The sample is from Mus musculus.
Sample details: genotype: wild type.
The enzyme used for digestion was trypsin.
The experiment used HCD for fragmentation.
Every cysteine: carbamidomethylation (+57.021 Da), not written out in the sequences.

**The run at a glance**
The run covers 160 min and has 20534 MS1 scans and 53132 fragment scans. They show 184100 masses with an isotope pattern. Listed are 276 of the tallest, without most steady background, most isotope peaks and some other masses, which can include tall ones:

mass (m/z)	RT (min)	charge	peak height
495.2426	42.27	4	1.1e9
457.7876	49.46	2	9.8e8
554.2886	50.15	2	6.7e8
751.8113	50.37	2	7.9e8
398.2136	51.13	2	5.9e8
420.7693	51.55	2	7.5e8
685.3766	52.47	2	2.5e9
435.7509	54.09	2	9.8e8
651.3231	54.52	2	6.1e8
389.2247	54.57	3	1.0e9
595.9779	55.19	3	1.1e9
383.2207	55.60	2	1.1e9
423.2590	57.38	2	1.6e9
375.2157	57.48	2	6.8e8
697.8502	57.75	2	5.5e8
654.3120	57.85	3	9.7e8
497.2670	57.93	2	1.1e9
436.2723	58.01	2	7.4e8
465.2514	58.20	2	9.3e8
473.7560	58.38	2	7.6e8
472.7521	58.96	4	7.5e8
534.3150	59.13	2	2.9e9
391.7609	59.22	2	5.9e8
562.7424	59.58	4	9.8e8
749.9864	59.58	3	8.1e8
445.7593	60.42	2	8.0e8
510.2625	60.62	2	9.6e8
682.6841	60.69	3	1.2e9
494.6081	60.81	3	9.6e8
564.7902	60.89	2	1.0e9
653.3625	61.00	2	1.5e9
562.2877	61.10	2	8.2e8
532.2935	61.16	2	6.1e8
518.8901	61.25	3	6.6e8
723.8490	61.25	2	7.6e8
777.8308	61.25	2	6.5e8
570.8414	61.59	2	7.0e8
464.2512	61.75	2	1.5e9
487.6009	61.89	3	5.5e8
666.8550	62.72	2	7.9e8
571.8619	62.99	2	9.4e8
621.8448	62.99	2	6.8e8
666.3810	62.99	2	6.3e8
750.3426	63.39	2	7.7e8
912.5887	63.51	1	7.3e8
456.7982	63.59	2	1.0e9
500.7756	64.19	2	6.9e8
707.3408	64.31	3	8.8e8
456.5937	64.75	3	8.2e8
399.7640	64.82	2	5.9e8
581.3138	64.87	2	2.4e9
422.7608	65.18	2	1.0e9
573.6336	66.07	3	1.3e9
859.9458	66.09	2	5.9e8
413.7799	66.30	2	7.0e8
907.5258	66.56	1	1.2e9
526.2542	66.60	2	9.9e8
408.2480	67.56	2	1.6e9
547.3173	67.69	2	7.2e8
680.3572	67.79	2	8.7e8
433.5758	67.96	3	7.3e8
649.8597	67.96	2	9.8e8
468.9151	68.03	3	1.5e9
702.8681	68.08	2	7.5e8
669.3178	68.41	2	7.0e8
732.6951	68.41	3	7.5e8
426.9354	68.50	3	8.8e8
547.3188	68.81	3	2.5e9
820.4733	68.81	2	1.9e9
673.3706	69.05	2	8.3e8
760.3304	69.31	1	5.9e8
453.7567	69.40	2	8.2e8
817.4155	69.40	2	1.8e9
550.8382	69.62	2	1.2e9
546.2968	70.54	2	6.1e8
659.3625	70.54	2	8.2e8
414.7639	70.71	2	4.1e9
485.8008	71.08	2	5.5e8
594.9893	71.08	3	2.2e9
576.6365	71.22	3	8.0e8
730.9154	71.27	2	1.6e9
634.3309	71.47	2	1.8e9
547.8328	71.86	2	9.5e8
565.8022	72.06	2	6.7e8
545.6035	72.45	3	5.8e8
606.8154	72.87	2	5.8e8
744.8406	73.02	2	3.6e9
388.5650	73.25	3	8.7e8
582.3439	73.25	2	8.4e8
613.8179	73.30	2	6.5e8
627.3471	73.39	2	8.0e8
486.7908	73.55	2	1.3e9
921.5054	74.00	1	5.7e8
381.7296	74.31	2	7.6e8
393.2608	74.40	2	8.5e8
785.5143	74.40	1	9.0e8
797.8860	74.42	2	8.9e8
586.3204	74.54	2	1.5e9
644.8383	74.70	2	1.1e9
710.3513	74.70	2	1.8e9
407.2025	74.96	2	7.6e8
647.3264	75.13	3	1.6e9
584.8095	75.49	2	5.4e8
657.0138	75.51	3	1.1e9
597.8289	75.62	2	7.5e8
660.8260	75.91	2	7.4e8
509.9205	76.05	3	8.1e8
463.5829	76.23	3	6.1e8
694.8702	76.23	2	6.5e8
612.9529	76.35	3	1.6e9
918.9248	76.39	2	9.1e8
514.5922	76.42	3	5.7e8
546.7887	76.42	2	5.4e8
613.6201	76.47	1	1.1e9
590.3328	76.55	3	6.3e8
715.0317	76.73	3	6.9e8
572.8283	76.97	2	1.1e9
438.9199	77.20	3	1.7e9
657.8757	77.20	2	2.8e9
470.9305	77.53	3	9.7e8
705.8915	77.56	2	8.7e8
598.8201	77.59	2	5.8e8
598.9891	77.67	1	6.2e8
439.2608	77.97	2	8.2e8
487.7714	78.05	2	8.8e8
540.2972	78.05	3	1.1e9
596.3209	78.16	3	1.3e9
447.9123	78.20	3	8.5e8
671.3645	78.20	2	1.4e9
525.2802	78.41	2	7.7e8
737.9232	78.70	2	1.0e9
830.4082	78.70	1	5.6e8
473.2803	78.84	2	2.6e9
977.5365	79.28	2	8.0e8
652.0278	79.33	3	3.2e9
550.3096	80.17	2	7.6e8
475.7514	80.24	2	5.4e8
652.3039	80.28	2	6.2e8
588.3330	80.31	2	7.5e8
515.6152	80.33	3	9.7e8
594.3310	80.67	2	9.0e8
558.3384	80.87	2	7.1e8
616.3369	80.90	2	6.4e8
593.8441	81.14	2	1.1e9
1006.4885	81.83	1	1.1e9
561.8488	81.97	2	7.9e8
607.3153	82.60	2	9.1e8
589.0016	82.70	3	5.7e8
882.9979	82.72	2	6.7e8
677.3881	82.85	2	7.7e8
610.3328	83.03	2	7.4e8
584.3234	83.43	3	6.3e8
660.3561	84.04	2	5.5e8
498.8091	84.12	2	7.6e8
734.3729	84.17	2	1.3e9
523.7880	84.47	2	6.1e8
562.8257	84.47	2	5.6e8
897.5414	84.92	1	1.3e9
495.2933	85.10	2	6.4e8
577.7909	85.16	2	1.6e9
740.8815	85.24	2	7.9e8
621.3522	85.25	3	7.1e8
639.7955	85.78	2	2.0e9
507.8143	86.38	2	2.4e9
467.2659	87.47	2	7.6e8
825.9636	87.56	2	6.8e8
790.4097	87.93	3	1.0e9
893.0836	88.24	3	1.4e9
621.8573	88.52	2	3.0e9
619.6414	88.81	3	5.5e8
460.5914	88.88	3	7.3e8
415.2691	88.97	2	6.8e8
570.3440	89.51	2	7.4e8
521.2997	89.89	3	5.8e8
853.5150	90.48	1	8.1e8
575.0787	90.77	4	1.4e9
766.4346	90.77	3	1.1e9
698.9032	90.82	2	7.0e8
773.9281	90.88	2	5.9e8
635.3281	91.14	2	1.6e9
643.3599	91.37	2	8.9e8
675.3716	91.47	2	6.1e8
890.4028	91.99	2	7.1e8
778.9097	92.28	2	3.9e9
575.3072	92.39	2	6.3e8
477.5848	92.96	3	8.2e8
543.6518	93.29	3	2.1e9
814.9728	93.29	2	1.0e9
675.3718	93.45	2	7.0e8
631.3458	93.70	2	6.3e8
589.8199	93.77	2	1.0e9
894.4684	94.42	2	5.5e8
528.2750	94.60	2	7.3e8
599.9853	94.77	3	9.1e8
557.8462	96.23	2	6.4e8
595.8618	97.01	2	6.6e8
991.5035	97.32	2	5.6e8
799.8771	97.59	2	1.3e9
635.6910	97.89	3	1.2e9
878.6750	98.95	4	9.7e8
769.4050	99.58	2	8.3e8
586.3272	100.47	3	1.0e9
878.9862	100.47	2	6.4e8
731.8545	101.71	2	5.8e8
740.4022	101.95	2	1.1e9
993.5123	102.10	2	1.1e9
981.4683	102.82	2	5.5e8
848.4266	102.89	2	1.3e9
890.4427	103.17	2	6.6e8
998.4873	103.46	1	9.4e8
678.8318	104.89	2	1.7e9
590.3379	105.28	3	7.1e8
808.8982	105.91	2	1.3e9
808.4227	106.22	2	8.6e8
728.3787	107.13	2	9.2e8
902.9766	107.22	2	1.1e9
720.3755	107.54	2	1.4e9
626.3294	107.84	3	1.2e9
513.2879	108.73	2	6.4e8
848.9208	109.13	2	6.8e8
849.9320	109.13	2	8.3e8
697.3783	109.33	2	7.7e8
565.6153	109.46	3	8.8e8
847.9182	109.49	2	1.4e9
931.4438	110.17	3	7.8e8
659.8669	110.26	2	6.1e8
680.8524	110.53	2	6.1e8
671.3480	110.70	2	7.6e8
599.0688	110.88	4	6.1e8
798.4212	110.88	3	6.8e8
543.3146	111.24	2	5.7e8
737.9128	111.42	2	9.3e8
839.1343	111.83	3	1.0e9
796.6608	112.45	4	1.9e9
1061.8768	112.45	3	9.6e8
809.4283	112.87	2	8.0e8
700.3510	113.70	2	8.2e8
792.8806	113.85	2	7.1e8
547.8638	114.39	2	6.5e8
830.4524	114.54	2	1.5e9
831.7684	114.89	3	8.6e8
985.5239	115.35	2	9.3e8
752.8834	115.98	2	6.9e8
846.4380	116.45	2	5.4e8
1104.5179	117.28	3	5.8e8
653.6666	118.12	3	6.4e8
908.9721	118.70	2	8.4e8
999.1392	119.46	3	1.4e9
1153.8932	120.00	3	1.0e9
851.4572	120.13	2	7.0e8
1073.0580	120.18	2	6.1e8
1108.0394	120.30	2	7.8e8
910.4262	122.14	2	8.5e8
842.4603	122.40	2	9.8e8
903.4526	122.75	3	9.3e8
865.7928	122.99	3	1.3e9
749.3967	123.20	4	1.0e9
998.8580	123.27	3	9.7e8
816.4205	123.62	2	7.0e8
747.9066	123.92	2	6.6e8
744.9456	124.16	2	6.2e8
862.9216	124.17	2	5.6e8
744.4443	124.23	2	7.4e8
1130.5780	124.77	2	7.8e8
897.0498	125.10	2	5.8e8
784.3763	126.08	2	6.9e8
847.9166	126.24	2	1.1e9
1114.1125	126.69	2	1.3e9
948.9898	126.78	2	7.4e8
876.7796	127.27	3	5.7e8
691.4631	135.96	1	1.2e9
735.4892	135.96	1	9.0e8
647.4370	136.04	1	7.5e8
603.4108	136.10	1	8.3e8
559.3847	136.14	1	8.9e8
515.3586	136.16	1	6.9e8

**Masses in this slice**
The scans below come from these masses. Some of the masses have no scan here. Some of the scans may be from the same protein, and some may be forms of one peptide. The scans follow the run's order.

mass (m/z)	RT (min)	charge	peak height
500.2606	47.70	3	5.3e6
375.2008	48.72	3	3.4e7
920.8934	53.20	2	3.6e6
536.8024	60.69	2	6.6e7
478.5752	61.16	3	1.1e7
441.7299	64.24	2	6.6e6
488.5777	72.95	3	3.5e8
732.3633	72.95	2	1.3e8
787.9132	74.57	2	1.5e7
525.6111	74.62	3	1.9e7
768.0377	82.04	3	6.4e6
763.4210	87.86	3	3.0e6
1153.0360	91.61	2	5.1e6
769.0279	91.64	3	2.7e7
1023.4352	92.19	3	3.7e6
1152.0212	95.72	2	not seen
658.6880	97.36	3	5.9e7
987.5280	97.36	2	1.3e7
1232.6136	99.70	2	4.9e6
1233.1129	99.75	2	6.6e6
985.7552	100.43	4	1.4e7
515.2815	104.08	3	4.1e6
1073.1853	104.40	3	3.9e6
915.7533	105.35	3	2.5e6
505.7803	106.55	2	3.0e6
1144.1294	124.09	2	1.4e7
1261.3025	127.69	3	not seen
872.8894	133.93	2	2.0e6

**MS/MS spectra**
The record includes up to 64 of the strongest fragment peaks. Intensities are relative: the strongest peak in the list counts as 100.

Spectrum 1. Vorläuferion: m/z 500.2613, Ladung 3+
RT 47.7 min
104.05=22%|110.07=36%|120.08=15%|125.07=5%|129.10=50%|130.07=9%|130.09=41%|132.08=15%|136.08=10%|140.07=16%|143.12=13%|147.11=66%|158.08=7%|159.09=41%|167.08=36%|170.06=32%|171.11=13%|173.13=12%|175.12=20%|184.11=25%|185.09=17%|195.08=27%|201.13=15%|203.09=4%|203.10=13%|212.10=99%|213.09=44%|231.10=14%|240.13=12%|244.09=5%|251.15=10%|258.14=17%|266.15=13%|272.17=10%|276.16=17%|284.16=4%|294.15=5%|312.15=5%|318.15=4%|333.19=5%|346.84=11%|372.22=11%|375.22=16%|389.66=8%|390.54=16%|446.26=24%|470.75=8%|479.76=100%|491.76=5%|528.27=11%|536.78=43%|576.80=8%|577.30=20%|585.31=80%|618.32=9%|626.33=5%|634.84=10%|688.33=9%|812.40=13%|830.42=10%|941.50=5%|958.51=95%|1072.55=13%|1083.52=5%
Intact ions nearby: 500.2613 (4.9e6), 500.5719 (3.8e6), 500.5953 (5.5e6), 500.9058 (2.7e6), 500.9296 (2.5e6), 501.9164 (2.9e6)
Interpreted peaks:
y1-H2O	129.10
y1-NH3	130.09
y1	147.11
W immonium	159.09
internal PS-H2O	167.08
internal TV-CO	173.13
internal PN-CO	184.11
internal PS	185.09
internal TV	201.13
a2	203.10
internal PN	212.10
b2-H2O	213.09
b2	231.10
b3-H2O	312.15
y2	333.19
y10+++	390.54
y8-H2O++	470.75
y8++	479.76
y9-NH3++	528.27
y9++	536.78
y10-NH3++	576.80
y10++	585.31
y5	618.32
y11-NH3++	626.33
y11++	634.84
y8	958.51
y9	1072.55
Assignment: ETVPNPSRPTSWK (99%)

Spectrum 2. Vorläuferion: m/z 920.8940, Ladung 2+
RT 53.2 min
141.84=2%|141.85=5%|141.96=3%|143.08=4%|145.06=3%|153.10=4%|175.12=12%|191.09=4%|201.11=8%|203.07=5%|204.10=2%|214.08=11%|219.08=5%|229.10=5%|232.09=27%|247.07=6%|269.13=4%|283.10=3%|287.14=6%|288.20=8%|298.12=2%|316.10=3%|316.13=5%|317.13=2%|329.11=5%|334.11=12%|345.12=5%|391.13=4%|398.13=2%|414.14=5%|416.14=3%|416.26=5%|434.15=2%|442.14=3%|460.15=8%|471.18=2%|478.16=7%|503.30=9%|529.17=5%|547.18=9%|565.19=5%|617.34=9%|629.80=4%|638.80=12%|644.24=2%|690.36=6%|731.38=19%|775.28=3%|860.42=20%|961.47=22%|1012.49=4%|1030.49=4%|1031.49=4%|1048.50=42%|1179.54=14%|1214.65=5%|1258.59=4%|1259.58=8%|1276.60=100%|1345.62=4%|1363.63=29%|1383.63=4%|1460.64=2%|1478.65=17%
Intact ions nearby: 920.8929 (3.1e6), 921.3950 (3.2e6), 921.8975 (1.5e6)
Interpreted peaks:
b2	145.06
y1	175.12
internal SM-CO	191.09
internal PM-CO	201.11
internal DS	203.07
a3	204.10
b3-H2O	214.08
internal SM	219.08
internal PM	229.10
b3	232.09
internal MD	247.07
y2	288.20
internal SPM-H2O	298.12
internal SMD-H2O	316.10
internal SPM	316.13
internal SMD	334.11
b4-H2O	345.12
internal GSMD	391.13
y3	416.26
b5-H2O	460.15
b5	478.16
y4	503.30
b6-H2O	547.18
b6	565.19
y5	617.34
y11-H2O++	629.80
y11++	638.80
y6	731.38
b8-H2O	775.28
y7	860.42
y8	961.47
y9-H2O	1030.49
y9	1048.50
y10	1179.54
y11-H2O	1258.59
y11	1276.60
y12-H2O	1345.62
y12	1363.63
y13-H2O	1460.64
y13	1478.65
Assignment: SGSMDSPMSTENNSQLR (99%)

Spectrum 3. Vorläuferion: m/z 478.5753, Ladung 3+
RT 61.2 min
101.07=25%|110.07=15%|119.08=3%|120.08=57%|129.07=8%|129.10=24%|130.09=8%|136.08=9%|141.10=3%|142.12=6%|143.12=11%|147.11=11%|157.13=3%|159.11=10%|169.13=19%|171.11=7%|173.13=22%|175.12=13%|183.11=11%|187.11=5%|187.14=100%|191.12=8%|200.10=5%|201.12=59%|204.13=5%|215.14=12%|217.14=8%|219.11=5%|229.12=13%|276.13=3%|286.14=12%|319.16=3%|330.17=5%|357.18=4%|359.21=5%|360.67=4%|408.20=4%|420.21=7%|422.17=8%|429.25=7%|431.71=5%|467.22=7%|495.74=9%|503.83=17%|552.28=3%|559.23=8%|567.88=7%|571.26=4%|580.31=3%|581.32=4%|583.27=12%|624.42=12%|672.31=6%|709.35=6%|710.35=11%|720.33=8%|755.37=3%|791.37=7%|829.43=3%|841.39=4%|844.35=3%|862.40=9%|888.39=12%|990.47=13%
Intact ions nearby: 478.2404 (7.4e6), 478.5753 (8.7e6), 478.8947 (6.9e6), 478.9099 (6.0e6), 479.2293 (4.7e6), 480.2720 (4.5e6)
Interpreted peaks:
H immonium	110.07
y1-H2O	129.10
y1-NH3	130.09
Y immonium	136.08
y1	147.11
a2	187.14
internal GAA	200.10
b2	215.14
internal DLG	286.14
y3	319.16
b3	330.17
internal DLGA	357.18
y6++	360.67
y4	420.21
y8++	431.71
y9++	467.22
y10++	495.74
y11++	552.28
y5	583.27
y6	720.33
y7	791.37
y8	862.40
y10	990.47
Assignment: TIDLGAAAHYTGDK as its M+1 isotope (90%)

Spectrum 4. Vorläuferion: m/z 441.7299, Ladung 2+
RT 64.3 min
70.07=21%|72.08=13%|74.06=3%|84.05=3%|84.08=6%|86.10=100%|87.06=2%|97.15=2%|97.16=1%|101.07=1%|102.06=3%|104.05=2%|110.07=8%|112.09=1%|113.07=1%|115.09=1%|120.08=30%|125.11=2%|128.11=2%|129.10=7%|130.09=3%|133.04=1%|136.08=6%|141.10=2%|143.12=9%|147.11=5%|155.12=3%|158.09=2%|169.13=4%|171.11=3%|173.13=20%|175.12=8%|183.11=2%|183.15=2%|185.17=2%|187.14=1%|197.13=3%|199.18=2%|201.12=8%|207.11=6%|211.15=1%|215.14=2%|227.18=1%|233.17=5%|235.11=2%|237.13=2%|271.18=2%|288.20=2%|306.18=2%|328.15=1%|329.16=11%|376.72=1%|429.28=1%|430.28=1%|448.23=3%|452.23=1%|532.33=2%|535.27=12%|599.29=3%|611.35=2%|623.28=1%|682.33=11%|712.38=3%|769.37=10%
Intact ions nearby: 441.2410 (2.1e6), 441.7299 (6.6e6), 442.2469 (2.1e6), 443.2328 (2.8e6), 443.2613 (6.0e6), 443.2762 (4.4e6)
Interpreted peaks:
L/I immonium	86.10
R-NH3 immonium	112.09
F immonium	120.08
C(cam) immonium	133.04
y1-NH3	158.09
a2	173.13
y1	175.12
b2-H2O	183.11
b2	201.12
internal SF-CO	207.11
internal SF	235.11
y2-NH3	271.18
y2	288.20
y3	448.23
y4	535.27
y5	682.33
y6	769.37
Assignment: LSFSCLR (99%)

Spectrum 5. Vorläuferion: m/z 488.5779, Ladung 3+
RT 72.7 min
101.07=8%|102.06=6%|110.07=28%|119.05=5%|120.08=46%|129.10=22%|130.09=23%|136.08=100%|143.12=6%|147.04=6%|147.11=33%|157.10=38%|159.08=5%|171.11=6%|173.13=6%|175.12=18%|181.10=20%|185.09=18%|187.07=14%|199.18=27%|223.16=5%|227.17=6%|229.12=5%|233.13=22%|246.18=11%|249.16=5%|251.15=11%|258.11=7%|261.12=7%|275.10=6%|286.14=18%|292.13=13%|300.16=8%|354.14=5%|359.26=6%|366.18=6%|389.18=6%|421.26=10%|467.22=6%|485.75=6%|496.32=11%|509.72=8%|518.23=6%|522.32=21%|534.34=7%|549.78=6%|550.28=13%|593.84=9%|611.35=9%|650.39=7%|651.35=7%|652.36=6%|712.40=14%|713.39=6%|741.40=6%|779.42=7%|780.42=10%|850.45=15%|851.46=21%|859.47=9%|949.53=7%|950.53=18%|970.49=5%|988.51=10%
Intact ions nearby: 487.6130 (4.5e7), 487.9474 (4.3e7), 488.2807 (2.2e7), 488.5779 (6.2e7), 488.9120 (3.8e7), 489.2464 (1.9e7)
Interpreted peaks:
Q immonium	101.07
E immonium	102.06
H immonium	110.07
F immonium	120.08
y1-H2O	129.10
y1-NH3	130.09
Y immonium	136.08
y1	147.11
a2	157.10
b2	185.09
internal HL-CO	223.16
internal PY-CO	233.13
y2	246.18
internal HL	251.15
internal QE	258.11
internal PY	261.12
internal YQ	292.13
internal TDH	354.14
y3	359.26
internal DHL	366.18
internal PYQ	389.18
internal TDHL	467.22
y8-H2O++	485.75
y4	496.32
internal PYQE	518.23
y9-H2O++	549.78
y9-NH3++	550.28
y5	611.35
y6	712.40
y7	859.47
y8-H2O	970.49
y8	988.51
Assignment: SPYQEFTDHLVK (99%)
Likely co-fragmented peptide: ILDAVVAQEPLHR [z=3] - y1 175.12, b2 227.17, y4 522.32, y6 779.42, y7 850.45, y8 949.53

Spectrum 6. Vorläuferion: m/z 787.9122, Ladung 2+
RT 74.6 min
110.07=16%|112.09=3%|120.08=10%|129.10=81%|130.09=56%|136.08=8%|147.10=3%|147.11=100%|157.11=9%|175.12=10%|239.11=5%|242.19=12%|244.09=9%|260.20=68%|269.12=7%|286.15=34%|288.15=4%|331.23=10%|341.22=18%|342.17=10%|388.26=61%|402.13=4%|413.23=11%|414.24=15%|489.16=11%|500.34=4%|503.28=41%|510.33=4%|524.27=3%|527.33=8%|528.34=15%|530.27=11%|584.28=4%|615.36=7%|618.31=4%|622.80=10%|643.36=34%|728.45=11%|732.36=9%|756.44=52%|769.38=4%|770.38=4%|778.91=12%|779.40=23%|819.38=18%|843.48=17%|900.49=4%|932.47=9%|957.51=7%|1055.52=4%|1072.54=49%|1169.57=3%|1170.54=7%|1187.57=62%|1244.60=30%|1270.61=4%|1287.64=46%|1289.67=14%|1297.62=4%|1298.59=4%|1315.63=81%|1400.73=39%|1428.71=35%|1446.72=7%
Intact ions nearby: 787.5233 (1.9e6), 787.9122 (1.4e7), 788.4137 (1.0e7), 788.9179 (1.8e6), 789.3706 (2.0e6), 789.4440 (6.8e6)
Interpreted peaks:
R-NH3 immonium	112.09
F immonium	120.08
y1-H2O	129.10
y1-NH3	130.09
y1	147.11
y2-H2O	242.19
internal DGA	244.09
y2	260.20
b2-NH3	269.12
b2	286.15
y3	331.23
y4	388.26
b7-H2O++	413.23
y5	503.28
b4	530.27
a5	615.36
y6	618.31
b12++	622.80
b5	643.36
a6	728.45
y8	732.36
b6	756.44
precursor-H2O++	778.91
precursor-NH3++	779.40
y9	819.38
b7	843.48
b8	900.49
y10	932.47
b9	957.51
b10-NH3	1055.52
b10	1072.54
b11-H2O	1169.57
b11-NH3	1170.54
b11	1187.57
b12	1244.60
a13	1287.64
y13	1289.67
b13-H2O	1297.62
b13-NH3	1298.59
b13	1315.63
b14	1428.71
Assignment: REPFLLSGGDDGALK (99%)

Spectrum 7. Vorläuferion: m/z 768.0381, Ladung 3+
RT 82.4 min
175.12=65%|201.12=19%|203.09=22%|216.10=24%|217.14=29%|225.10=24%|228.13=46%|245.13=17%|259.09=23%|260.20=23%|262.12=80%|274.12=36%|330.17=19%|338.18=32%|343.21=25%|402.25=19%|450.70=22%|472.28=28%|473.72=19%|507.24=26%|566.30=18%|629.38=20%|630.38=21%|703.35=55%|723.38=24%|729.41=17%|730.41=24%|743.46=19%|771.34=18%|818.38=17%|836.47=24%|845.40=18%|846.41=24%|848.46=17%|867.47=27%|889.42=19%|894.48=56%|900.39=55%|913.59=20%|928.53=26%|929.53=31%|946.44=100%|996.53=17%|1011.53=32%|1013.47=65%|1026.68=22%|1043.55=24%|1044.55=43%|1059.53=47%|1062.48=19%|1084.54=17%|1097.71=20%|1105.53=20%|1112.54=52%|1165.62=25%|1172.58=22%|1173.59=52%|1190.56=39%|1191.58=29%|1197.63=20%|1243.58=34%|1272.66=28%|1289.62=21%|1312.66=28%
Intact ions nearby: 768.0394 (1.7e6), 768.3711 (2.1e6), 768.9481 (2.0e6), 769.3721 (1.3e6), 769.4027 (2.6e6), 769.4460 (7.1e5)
Interpreted peaks:
y1	175.12
y2	338.18
b7++	450.70
y8++	473.72
b8++	507.24
y4	566.30
y5	703.35
b6	771.34
y6	818.38
y7	889.42
b7	900.39
y8	946.44
b8	1013.47
y9	1059.53
a9	1084.54
b9	1112.54
y10	1190.56
b10	1243.58
y11	1289.62
Assignment: MRPEQEELVMLGADHVEYR (99%)

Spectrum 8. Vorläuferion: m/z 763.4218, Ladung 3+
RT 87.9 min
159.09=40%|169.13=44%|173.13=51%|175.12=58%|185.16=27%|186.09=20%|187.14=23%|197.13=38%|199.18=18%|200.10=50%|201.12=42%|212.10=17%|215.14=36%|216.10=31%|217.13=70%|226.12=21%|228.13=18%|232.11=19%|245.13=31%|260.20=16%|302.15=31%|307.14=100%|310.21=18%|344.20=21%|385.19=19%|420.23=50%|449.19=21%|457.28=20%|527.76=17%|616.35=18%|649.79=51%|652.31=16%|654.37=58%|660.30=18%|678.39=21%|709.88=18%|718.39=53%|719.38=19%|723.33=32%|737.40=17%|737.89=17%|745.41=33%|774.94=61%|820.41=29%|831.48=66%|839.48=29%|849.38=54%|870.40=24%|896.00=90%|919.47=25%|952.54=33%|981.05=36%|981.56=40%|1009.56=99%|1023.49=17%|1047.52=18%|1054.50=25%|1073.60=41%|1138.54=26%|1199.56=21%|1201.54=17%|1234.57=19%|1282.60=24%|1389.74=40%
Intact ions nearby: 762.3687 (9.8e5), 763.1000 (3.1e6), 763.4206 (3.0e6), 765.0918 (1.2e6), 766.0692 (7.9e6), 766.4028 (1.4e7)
Interpreted peaks:
y1	175.12
internal GAG	186.09
b3	200.10
internal GGP	212.10
internal GGL	228.13
b6	385.19
y14++	654.37
y15-NH3++	709.88
y15++	718.39
y16++	774.94
y17++	831.48
y9	839.48
y18++	896.00
y19++	952.54
y20++	981.05
y21++	1009.56
y23++	1073.60
Assignment: AAGAGGLELLQGGPTRPPGVGSVAR (99%)

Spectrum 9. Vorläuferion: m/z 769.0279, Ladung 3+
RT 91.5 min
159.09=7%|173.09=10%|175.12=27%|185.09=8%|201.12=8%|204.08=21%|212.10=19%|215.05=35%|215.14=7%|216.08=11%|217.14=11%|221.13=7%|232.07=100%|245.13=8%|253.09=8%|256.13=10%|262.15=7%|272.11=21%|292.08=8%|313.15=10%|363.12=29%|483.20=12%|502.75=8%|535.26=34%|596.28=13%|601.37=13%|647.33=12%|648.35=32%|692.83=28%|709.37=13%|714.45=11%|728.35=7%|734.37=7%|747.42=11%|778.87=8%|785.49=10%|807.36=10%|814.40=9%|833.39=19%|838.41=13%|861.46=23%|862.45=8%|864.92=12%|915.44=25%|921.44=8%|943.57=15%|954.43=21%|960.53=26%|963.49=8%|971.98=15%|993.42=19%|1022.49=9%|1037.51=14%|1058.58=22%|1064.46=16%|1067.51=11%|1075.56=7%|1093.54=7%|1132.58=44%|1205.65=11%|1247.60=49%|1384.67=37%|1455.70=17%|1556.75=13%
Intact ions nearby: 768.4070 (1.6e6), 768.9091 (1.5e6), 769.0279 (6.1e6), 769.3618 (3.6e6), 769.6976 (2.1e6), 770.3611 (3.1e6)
Interpreted peaks:
W immonium	159.09
internal TA	173.09
y1	175.12
internal IS	201.12
a2	204.08
internal LT	215.14
internal ML-CO	217.14
b2	232.07
internal ML	245.13
internal HD	253.09
y2	262.15
internal CM	292.08
b3	363.12
y4	535.26
y5	648.35
y12++	692.83
y13++	728.35
y6	747.42
y14++	778.87
y15++	814.40
y7	861.46
y16++	864.92
y17++	915.44
y8	960.53
y18++	971.98
y19++	1037.51
y9	1075.56
y10	1132.58
y11	1247.60
y12	1384.67
y13	1455.70
y14	1556.75
Assignment: ACMLTTATAHDGDVNVISWSR (99%)

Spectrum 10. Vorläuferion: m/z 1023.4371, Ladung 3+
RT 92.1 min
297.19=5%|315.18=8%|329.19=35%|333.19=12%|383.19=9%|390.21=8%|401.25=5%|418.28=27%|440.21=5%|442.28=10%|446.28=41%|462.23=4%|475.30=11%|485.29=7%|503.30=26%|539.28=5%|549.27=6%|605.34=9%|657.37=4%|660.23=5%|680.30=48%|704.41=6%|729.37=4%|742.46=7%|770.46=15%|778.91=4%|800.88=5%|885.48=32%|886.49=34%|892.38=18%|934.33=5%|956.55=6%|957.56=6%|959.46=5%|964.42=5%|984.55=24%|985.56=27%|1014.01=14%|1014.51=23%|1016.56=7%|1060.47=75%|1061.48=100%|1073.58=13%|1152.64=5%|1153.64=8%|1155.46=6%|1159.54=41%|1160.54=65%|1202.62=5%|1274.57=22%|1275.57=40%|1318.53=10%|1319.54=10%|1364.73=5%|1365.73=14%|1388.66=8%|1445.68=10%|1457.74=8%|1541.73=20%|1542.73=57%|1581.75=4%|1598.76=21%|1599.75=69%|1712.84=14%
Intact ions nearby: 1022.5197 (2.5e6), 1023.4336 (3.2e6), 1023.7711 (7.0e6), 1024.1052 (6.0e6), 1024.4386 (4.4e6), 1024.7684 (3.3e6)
Interpreted peaks:
y3	329.19
y4	442.28
y5	605.34
b6-H2O	660.23
y6	704.41
y14++	729.37
y9	1016.56
y10	1073.58
y11	1202.62
y14	1457.74
Assignment: TCETGEPMEAETCDPGTEGPSQVYLPGR (90%)
Likely co-fragmented peptide: KGFIGPGIDVPAPDMSTGER [z=2] - b3 333.19, b4 446.28, y4 462.23, b5 503.30, y5 549.27, b7 657.37, y6 680.30, b8 770.46, b9 885.48, y8 892.38, b10 984.55, y10 1060.47, b12 1152.64, y11 1159.54, y12 1274.57, b14 1364.73, y15 1541.73, y16 1598.76

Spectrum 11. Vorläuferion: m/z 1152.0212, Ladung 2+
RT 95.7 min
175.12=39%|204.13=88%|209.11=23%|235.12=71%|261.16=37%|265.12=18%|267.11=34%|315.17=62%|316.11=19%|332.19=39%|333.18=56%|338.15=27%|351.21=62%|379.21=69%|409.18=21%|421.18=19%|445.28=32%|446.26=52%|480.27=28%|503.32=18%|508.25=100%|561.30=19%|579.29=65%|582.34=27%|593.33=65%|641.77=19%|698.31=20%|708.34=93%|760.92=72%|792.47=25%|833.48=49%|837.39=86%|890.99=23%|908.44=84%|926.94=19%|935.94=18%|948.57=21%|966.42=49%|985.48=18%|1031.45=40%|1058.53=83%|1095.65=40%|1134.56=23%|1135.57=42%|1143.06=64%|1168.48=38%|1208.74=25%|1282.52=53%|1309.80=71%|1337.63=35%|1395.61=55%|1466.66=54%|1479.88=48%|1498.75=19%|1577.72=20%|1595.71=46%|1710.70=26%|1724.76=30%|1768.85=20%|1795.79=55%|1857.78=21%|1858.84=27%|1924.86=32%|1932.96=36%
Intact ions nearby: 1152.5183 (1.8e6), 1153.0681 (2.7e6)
Interpreted peaks:
y2	204.13
internal AH	209.11
internal HE	267.11
y3-H2O	315.17
internal AED	316.11
y3	333.18
internal AHE	338.15
a4	351.21
b4	379.21
internal AAHE	409.18
y4	446.26
b5	508.25
b6	579.29
y5	593.33
b12++	641.77
b13++	698.31
y8	908.44
b9	966.42
y18++	1031.45
y10	1135.57
b11	1168.48
b12	1282.52
y12	1337.63
b13	1395.61
b14	1466.66
b16	1710.70
y15	1724.76
y16	1795.79
b17	1857.78
Assignment: VAAHEAEEESDNIAEDFLEGK (99%)

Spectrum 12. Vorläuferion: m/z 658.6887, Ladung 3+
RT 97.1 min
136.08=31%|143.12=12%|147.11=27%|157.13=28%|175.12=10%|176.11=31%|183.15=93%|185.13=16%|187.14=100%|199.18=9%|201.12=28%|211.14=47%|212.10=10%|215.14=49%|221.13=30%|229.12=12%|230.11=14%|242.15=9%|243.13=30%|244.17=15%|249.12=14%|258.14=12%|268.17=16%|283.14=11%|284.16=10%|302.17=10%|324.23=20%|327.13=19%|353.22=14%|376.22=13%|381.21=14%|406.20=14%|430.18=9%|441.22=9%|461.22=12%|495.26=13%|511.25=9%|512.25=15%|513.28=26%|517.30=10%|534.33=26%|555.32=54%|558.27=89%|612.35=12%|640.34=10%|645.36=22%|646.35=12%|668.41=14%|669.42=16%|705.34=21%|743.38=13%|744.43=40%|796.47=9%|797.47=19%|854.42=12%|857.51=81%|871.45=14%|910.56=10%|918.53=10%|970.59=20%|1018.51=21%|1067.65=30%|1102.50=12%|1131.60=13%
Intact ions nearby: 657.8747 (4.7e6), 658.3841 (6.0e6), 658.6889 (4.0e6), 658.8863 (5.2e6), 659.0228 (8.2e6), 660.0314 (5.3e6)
Interpreted peaks:
y1	147.11
a2	157.13
b2	185.13
y2-NH3	258.14
y3	376.22
y4	513.28
y5	612.35
y6	743.38
y7-NH3	854.42
y7	871.45
y8	1018.51
y9	1131.60
Assignment: LAQTLSTQLFQMVHTQK (99%)

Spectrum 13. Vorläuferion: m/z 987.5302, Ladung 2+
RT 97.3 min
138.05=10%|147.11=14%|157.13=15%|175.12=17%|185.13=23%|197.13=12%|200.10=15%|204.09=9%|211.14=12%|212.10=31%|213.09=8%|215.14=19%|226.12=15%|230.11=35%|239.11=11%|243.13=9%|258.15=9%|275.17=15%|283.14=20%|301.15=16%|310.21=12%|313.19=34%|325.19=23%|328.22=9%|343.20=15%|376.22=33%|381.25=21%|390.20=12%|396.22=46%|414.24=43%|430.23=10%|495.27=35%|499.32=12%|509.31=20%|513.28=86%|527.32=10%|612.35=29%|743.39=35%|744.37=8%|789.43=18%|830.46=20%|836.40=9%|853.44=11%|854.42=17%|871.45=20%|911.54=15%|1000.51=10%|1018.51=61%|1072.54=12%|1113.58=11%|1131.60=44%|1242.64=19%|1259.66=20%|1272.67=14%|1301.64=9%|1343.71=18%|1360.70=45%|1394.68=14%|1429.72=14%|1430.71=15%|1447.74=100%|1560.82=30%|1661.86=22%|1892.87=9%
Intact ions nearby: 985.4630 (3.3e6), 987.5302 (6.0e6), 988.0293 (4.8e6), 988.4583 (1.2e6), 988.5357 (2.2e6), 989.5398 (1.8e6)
The same neutral mass as scan 12, at another charge and at about the same time. Shared peaks include that scan's y1, y3, y4, y5, y6, y7, y8 and y9.
Interpreted peaks:
y1	147.11
a2	157.13
b2	185.13
internal TL-H2O	197.13
internal AQ	200.10
internal QT-H2O	212.10
internal TL	215.14
internal QT	230.11
internal HT	239.11
y2-NH3	258.15
y2	275.17
internal AQT-H2O	283.14
internal AQT	301.15
b3	313.19
internal QTL-H2O	325.19
internal QTL	343.20
y3	376.22
b4-H2O	396.22
b4	414.24
internal QTLS	430.23
y4-H2O	495.27
a5	499.32
b5-H2O	509.31
y4	513.28
b5	527.32
y5	612.35
y6	743.39
y7-H2O	853.44
y7-NH3	854.42
y7	871.45
y8-H2O	1000.51
y8	1018.51
y9-H2O	1113.58
y9	1131.60
y10	1259.66
y11	1360.70
y12-H2O	1429.72
y12-NH3	1430.71
y12	1447.74
y13	1560.82
y14	1661.86
Assignment: LAQTLSTQLFQMVHTQK (99%)

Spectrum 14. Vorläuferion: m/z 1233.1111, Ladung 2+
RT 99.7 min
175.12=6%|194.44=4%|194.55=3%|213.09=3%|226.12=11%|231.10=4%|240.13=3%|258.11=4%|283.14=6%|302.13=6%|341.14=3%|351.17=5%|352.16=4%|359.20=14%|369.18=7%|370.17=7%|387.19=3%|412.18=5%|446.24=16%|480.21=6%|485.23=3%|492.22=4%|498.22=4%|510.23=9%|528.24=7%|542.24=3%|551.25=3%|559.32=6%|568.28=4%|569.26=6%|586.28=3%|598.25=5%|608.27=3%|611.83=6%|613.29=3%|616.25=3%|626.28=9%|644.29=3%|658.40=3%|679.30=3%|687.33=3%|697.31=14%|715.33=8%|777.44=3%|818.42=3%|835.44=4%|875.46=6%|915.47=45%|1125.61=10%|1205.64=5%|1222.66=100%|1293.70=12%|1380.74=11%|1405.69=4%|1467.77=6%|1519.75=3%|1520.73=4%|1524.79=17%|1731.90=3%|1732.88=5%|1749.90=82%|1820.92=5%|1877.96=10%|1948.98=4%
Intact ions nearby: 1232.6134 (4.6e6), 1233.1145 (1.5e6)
Interpreted peaks:
y1	175.12
internal TE-H2O	213.09
internal PQ	226.12
internal TE	231.10
internal EAG	258.11
internal PQG	283.14
internal TEA	302.13
y3	359.20
b4-H2O	369.18
internal PQGS	370.17
b4	387.19
y4	446.24
b5-H2O	498.22
internal PQGSSA	528.24
y5	559.32
b6-H2O	569.26
b7-H2O	626.28
b7	644.29
y6	658.40
a8	687.33
b8-H2O	697.31
b8	715.33
y7	818.42
y17++	875.46
y8	915.47
y10	1125.61
y11-NH3	1205.64
y11	1222.66
y12	1293.70
y13	1380.74
y14	1467.77
y15	1524.79
y17-H2O	1731.90
y17-NH3	1732.88
y17	1749.90
y18	1820.92
y19	1877.96
y20	1948.98
Assignment: EGVTEAGAPQGSSAPPLPCVLSPSR as its M+1 isotope (99%)

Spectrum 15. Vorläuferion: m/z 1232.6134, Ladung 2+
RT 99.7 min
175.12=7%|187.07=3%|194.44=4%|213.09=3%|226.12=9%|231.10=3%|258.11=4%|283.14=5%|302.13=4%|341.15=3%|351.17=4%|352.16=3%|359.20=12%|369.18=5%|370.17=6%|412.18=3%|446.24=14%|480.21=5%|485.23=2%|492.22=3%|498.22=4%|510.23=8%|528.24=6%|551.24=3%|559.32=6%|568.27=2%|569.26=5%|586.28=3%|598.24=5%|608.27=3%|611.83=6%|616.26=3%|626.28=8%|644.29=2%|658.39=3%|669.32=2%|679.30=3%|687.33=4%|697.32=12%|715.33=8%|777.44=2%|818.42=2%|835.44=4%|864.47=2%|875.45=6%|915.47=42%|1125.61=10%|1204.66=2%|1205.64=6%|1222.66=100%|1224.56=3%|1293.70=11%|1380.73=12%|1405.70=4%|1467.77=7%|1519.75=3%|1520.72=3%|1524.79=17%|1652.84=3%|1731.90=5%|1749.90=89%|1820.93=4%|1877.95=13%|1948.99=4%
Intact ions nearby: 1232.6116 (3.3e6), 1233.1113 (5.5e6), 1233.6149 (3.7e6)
Interpreted peaks:
y1	175.12
b2	187.07
internal TE-H2O	213.09
internal PQ	226.12
internal TE	231.10
internal EAG	258.11
internal PQG	283.14
internal TEA	302.13
y3	359.20
b4-H2O	369.18
internal PQGS	370.17
y4	446.24
b5-H2O	498.22
internal PQGSSA	528.24
y5	559.32
b6-H2O	569.26
b7-H2O	626.28
b7	644.29
y6	658.39
a8	687.33
b8-H2O	697.32
b8	715.33
y7	818.42
y17++	875.45
y8	915.47
y10	1125.61
y11-H2O	1204.66
y11-NH3	1205.64
y11	1222.66
b14-H2O	1224.56
y12	1293.70
y13	1380.73
y14	1467.77
y15	1524.79
y16	1652.84
y17-H2O	1731.90
y17	1749.90
y18	1820.93
y19	1877.95
y20	1948.99
Assignment: EGVTEAGAPQGSSAPPLPCVLSPSR (99%)

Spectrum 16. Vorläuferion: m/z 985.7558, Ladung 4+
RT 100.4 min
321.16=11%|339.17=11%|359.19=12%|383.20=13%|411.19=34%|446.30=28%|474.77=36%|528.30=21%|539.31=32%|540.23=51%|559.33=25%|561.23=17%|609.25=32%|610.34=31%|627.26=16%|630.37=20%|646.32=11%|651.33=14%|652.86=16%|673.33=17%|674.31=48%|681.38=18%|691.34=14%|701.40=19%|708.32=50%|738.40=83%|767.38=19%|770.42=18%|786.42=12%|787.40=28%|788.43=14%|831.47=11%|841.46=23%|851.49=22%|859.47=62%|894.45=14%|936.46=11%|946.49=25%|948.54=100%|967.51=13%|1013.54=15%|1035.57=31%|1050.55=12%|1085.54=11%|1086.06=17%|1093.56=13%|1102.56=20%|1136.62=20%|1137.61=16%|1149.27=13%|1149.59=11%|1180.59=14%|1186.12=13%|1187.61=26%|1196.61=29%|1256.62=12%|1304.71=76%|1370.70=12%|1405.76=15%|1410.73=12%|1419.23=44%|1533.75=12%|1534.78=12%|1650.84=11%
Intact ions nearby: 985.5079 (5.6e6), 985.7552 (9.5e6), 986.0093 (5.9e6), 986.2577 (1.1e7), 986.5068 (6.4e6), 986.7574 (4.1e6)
Interpreted peaks: no assignments
Assignment: none found

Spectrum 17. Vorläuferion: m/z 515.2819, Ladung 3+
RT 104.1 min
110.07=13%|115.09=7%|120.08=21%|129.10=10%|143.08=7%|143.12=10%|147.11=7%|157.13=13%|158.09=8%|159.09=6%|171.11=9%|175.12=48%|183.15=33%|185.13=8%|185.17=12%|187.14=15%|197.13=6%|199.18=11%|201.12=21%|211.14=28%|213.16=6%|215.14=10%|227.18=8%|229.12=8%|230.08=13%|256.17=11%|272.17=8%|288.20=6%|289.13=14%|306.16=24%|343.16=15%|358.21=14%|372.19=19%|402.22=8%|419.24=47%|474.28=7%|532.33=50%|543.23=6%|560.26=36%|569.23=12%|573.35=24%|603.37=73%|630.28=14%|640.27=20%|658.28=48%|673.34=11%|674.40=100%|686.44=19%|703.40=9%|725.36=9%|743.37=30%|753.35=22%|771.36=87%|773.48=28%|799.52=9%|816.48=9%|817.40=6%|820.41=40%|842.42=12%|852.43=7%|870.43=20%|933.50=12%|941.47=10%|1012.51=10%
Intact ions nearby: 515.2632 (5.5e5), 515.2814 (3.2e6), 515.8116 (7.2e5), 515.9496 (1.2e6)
Interpreted peaks:
internal AA-CO	115.09
internal AA	143.08
internal VA-CO	143.12
internal AI-CO	157.13
y1-NH3	158.09
internal VA	171.11
y1	175.12
internal AI	185.13
internal IV-CO	185.17
internal LL-CO	199.18
internal IV	213.16
internal LL	227.18
internal AAL	256.17
y2-NH3	289.13
y2	306.16
y3-NH3	402.22
y3	419.24
y4	532.33
b5-H2O	569.23
y5	603.37
a6	630.28
b6-H2O	640.27
b6	658.28
y6	674.40
a7	743.37
b7-H2O	753.35
b7	771.36
y7	773.48
b8-H2O	852.43
b8	870.43
b9	941.47
b10	1012.51
Assignment: EGDREAIVAALLMR (99%)

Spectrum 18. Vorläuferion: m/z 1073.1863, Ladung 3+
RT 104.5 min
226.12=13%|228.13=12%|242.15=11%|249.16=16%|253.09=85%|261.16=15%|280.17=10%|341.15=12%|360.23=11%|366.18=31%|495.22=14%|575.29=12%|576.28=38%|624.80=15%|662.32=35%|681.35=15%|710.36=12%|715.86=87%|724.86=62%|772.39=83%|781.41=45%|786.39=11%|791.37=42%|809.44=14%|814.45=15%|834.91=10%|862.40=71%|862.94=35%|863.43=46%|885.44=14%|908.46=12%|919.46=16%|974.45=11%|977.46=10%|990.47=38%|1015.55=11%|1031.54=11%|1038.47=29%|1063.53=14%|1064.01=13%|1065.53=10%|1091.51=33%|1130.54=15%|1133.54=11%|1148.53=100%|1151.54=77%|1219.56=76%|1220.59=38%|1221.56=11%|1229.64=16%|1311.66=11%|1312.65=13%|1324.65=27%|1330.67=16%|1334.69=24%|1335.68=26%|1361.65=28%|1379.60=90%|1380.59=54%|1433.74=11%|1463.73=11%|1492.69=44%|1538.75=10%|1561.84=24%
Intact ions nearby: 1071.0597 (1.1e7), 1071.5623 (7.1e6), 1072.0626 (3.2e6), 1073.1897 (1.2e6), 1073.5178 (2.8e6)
Interpreted peaks:
b2	253.09
b3	366.18
y5	575.29
b10++	576.28
b11++	624.80
y6	662.32
b12++	681.35
b13-H2O++	715.86
b13++	724.86
b14-H2O++	772.39
b14++	781.41
y7	791.37
y8	862.40
b15++	862.94
b16++	919.46
y9	990.47
b9	1038.47
b19++	1063.53
y10	1091.51
b10-H2O	1133.54
y11	1148.53
b10	1151.54
y12	1219.56
b24-H2O++	1312.65
y13	1379.60
y14	1492.69
Assignment: DHLGDNRTELPLSLYLCAGTQAESAQSNR as its M+1 isotope (99%)

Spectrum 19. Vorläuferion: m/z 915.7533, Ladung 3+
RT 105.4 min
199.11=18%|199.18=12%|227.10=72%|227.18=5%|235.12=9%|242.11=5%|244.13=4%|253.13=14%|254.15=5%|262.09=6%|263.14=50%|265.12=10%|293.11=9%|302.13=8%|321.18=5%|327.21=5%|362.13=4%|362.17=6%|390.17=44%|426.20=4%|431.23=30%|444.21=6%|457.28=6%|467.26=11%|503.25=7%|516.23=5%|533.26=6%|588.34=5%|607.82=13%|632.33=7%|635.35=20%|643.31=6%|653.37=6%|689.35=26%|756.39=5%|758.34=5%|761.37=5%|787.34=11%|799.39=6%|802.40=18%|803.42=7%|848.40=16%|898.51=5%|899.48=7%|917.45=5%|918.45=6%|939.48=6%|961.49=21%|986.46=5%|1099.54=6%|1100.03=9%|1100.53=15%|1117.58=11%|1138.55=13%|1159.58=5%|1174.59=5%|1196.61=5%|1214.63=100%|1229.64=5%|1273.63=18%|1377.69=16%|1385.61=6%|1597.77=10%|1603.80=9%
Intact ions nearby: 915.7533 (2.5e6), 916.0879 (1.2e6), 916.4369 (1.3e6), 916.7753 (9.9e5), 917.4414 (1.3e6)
Interpreted peaks:
a2	265.12
b2	293.11
y6-H2O++	302.13
y3	321.18
b3-H2O	362.13
y7	758.34
y14++	799.39
y9	986.46
y10	1099.54
y14	1597.77
Assignment: YESAYGTQFTPCQLLLDHANN[+0.9840]SSK (45%); alternatively YESAYGTQFTPCQLLLDHAN[+0.9840]NSSK (30%)

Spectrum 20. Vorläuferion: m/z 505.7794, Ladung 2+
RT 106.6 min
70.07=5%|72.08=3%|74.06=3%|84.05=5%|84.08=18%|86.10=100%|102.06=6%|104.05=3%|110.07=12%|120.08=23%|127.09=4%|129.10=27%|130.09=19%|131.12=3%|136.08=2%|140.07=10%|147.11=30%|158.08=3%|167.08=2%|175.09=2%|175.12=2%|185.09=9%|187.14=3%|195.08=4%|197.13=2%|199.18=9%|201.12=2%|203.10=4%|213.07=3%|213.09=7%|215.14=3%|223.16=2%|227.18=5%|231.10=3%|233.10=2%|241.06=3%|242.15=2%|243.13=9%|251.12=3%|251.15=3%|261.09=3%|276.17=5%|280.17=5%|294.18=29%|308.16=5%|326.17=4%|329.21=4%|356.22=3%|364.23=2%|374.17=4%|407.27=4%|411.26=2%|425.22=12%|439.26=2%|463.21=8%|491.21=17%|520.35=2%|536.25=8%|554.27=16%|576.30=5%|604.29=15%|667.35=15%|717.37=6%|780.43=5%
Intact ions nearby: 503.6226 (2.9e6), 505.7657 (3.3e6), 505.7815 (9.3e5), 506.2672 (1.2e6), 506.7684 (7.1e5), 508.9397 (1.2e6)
Interpreted peaks:
K-NH3 immonium	84.08
L/I immonium	86.10
H immonium	110.07
F immonium	120.08
y1-H2O	129.10
y1-NH3	130.09
Y immonium	136.08
y1	147.11
y2-H2O	276.17
y2	294.18
y3	407.27
Assignment: FHRYIFK (40%); alternatively SVM[+15.9949]NRIFK (20%)
Likely co-fragmented peptide: ETLLEMFK [z=2] - b2 231.10, y3 425.22, y4 554.27, y5 667.35, y6 780.43

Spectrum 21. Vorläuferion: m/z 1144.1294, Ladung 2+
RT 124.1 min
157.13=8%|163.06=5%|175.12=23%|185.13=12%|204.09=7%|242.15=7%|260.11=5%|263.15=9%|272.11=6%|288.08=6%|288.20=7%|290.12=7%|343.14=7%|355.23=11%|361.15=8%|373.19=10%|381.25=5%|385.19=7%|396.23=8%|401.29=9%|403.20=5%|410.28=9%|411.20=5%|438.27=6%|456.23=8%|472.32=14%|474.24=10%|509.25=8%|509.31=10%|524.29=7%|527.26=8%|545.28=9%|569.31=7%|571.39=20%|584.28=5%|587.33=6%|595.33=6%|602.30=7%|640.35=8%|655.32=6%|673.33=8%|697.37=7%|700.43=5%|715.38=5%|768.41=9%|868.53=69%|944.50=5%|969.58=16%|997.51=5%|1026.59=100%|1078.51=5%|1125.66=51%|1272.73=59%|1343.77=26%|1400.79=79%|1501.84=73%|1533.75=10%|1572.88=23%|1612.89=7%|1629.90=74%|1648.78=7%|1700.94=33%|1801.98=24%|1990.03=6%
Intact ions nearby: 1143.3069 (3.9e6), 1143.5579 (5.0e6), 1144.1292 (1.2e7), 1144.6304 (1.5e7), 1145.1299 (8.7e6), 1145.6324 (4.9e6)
Interpreted peaks:
a2	157.13
y1	175.12
b2	185.13
internal GMT-H2O	272.11
y2	288.20
internal GMT	290.12
b4	355.23
internal GMTA	361.15
y3	401.29
internal IGMT	403.20
y4	472.32
b6-H2O	569.31
y5	571.39
b6	587.33
b7-H2O	640.35
b8-H2O	697.37
y6	700.43
b8	715.38
b9-H2O	768.41
y8	868.53
y9	969.58
b12-H2O	997.51
y10	1026.59
y11	1125.66
y12	1272.73
y13	1343.77
y14	1400.79
y15	1501.84
y16	1572.88
y17	1629.90
y18	1700.94
y19	1801.98
Assignment: ALIGMTAGATGAFVGTPAEVALIR (99%)

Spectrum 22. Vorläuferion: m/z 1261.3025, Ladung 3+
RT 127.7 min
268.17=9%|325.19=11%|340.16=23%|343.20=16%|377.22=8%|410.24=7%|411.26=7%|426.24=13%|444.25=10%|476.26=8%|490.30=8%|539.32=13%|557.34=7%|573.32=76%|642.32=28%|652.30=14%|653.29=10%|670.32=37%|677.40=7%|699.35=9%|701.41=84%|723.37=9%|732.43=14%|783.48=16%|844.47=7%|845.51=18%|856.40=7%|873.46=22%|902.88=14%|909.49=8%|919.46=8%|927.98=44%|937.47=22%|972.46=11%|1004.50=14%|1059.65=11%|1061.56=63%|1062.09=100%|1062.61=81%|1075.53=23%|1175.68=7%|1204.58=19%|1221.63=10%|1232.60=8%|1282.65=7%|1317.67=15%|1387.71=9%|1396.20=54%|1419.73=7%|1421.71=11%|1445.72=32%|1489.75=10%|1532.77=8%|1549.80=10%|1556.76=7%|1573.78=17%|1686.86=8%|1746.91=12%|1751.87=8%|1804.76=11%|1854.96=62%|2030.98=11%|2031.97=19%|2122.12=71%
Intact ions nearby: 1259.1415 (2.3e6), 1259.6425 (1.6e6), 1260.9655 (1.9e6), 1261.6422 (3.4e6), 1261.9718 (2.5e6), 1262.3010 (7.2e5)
Interpreted peaks:
internal PGL	268.17
b3-H2O	325.19
internal PGGQ	340.16
b3	343.20
internal PALQ	410.24
b4-H2O	426.24
b4	444.25
y4	476.26
b5-H2O	539.32
b5	557.34
y5	573.32
b6-H2O	699.35
y6	701.41
y14++	723.37
y8	873.46
y18++	927.98
b8-H2O	972.46
y9	1004.50
y21++	1061.56
y10	1075.53
y11	1204.58
y12	1317.67
y29-NH3++	1387.71
y14	1445.72
y31++	1532.77
y15-NH3	1556.76
y15	1573.78
y16	1686.86
y18	1854.96
y21	2122.12
Assignment: TLQTLCSWPGGQSSGVPGLPALQGALEAMGDKPPGFR as its M+1 isotope (99%)

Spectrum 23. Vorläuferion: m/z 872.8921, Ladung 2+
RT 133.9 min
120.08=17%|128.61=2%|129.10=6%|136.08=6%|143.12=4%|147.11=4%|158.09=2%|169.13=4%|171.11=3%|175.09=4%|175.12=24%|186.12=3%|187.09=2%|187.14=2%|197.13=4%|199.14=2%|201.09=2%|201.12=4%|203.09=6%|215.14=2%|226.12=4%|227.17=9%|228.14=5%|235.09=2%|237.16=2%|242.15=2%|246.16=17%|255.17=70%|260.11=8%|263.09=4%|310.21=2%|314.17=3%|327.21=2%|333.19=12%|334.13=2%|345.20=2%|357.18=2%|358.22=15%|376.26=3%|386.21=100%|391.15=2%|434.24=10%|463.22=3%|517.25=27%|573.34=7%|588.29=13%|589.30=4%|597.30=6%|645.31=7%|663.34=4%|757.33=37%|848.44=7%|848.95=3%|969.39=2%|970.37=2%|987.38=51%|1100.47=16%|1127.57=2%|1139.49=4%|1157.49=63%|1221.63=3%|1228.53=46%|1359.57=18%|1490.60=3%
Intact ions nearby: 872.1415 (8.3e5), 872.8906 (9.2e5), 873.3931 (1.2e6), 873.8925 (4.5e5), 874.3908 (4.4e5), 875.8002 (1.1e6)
Interpreted peaks:
Y immonium	136.08
internal GI-CO	143.12
y1-NH3	158.09
internal GI	171.11
internal MA-CO	175.09
y1	175.12
internal MA	203.09
a2	227.17
internal MM-CO	235.09
b2-H2O	237.16
internal AGI	242.15
y2	246.16
b2	255.17
internal MAG	260.11
internal MM	263.09
y3	333.19
internal MMA	334.13
internal AGID	357.18
a3	358.22
b3	386.21
internal MMAG	391.15
y4	434.24
b4	517.25
b5	588.29
y5	597.30
b6	645.31
y6	757.33
y8	987.38
y9	1100.47
y10-H2O	1139.49
y10	1157.49
y11	1228.53
y12	1359.57
y13	1490.60
Assignment: [+27.9949]-LLMMAGIDDCYTSAR (90%)

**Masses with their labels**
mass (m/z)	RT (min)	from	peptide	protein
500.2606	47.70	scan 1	ETVPNPSRPTSWK	Sltm
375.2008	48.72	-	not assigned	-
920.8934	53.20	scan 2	SGSMDSPMSTENNSQLR	Vwa5a
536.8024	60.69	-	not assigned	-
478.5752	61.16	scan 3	TIDLGAAAHYTGDK as its M+1 isotope	-
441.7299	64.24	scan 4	LSFSCLR	Rab3gap2
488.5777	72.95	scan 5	SPYQEFTDHLVK	Rps2
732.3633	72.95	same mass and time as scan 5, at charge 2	SPYQEFTDHLVK	Rps2
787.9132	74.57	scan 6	REPFLLSGGDDGALK	Grwd1
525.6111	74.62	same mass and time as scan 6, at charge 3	REPFLLSGGDDGALK	Grwd1
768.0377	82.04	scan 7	MRPEQEELVMLGADHVEYR	Tpst2
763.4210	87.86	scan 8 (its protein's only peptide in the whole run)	AAGAGGLELLQGGPTRPPGVGSVAR	Cebpd (rests on one peptide)
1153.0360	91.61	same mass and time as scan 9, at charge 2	ACMLTTATAHDGDVNVISWSR	Grwd1
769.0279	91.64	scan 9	ACMLTTATAHDGDVNVISWSR	Grwd1
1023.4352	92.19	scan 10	TCETGEPMEAETCDPGTEGPSQVYLPGR	Grwd1
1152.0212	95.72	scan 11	VAAHEAEEESDNIAEDFLEGK	Vps37a
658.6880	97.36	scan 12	LAQTLSTQLFQMVHTQK	Arfip1
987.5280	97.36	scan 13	LAQTLSTQLFQMVHTQK	Arfip1
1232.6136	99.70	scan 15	EGVTEAGAPQGSSAPPLPCVLSPSR	Arfip1
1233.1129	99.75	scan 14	EGVTEAGAPQGSSAPPLPCVLSPSR as its M+1 isotope	Arfip1
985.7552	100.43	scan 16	not assigned	-
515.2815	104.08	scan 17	EGDREAIVAALLMR	Ddx27
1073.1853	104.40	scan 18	DHLGDNRTELPLSLYLCAGTQAESAQSNR as its M+1 isotope	Grwd1
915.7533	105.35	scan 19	YESAYGTQFTPCQLLLDHANN[+0.9840]SSK (only a guess)	Hadha, if the peptide is right
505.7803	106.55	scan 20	FHRYIFK (only a guess)	-
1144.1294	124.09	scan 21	ALIGMTAGATGAFVGTPAEVALIR	Slc25a11
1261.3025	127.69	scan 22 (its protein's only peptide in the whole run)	TLQTLCSWPGGQSSGVPGLPALQGALEAMGDKPPGFR as its M+1 isotope	Ufsp1 (rests on one peptide)
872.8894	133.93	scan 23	[+27.9949]-LLMMAGIDDCYTSAR	Rps2

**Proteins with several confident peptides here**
- Scans 5 and 23: 2 peptides of Small ribosomal subunit protein uS5 (Rps2, P25444). These scans cover residues 213-227 and 264-275 of its 293 residues.
- Scans 6, 9, 10 and 18: 4 peptides of Glutamate-rich WD repeat-containing protein 1 (Grwd1, Q810D6). These scans cover residues 10-37, 74-102 and 298-333 of its 446 residues.
- Scans 12, 13, 14 and 15: 2 peptides of Arfaptin-1 (Arfip1, G5E8V9). These scans cover residues 58-82 and 178-194 of its 373 residues.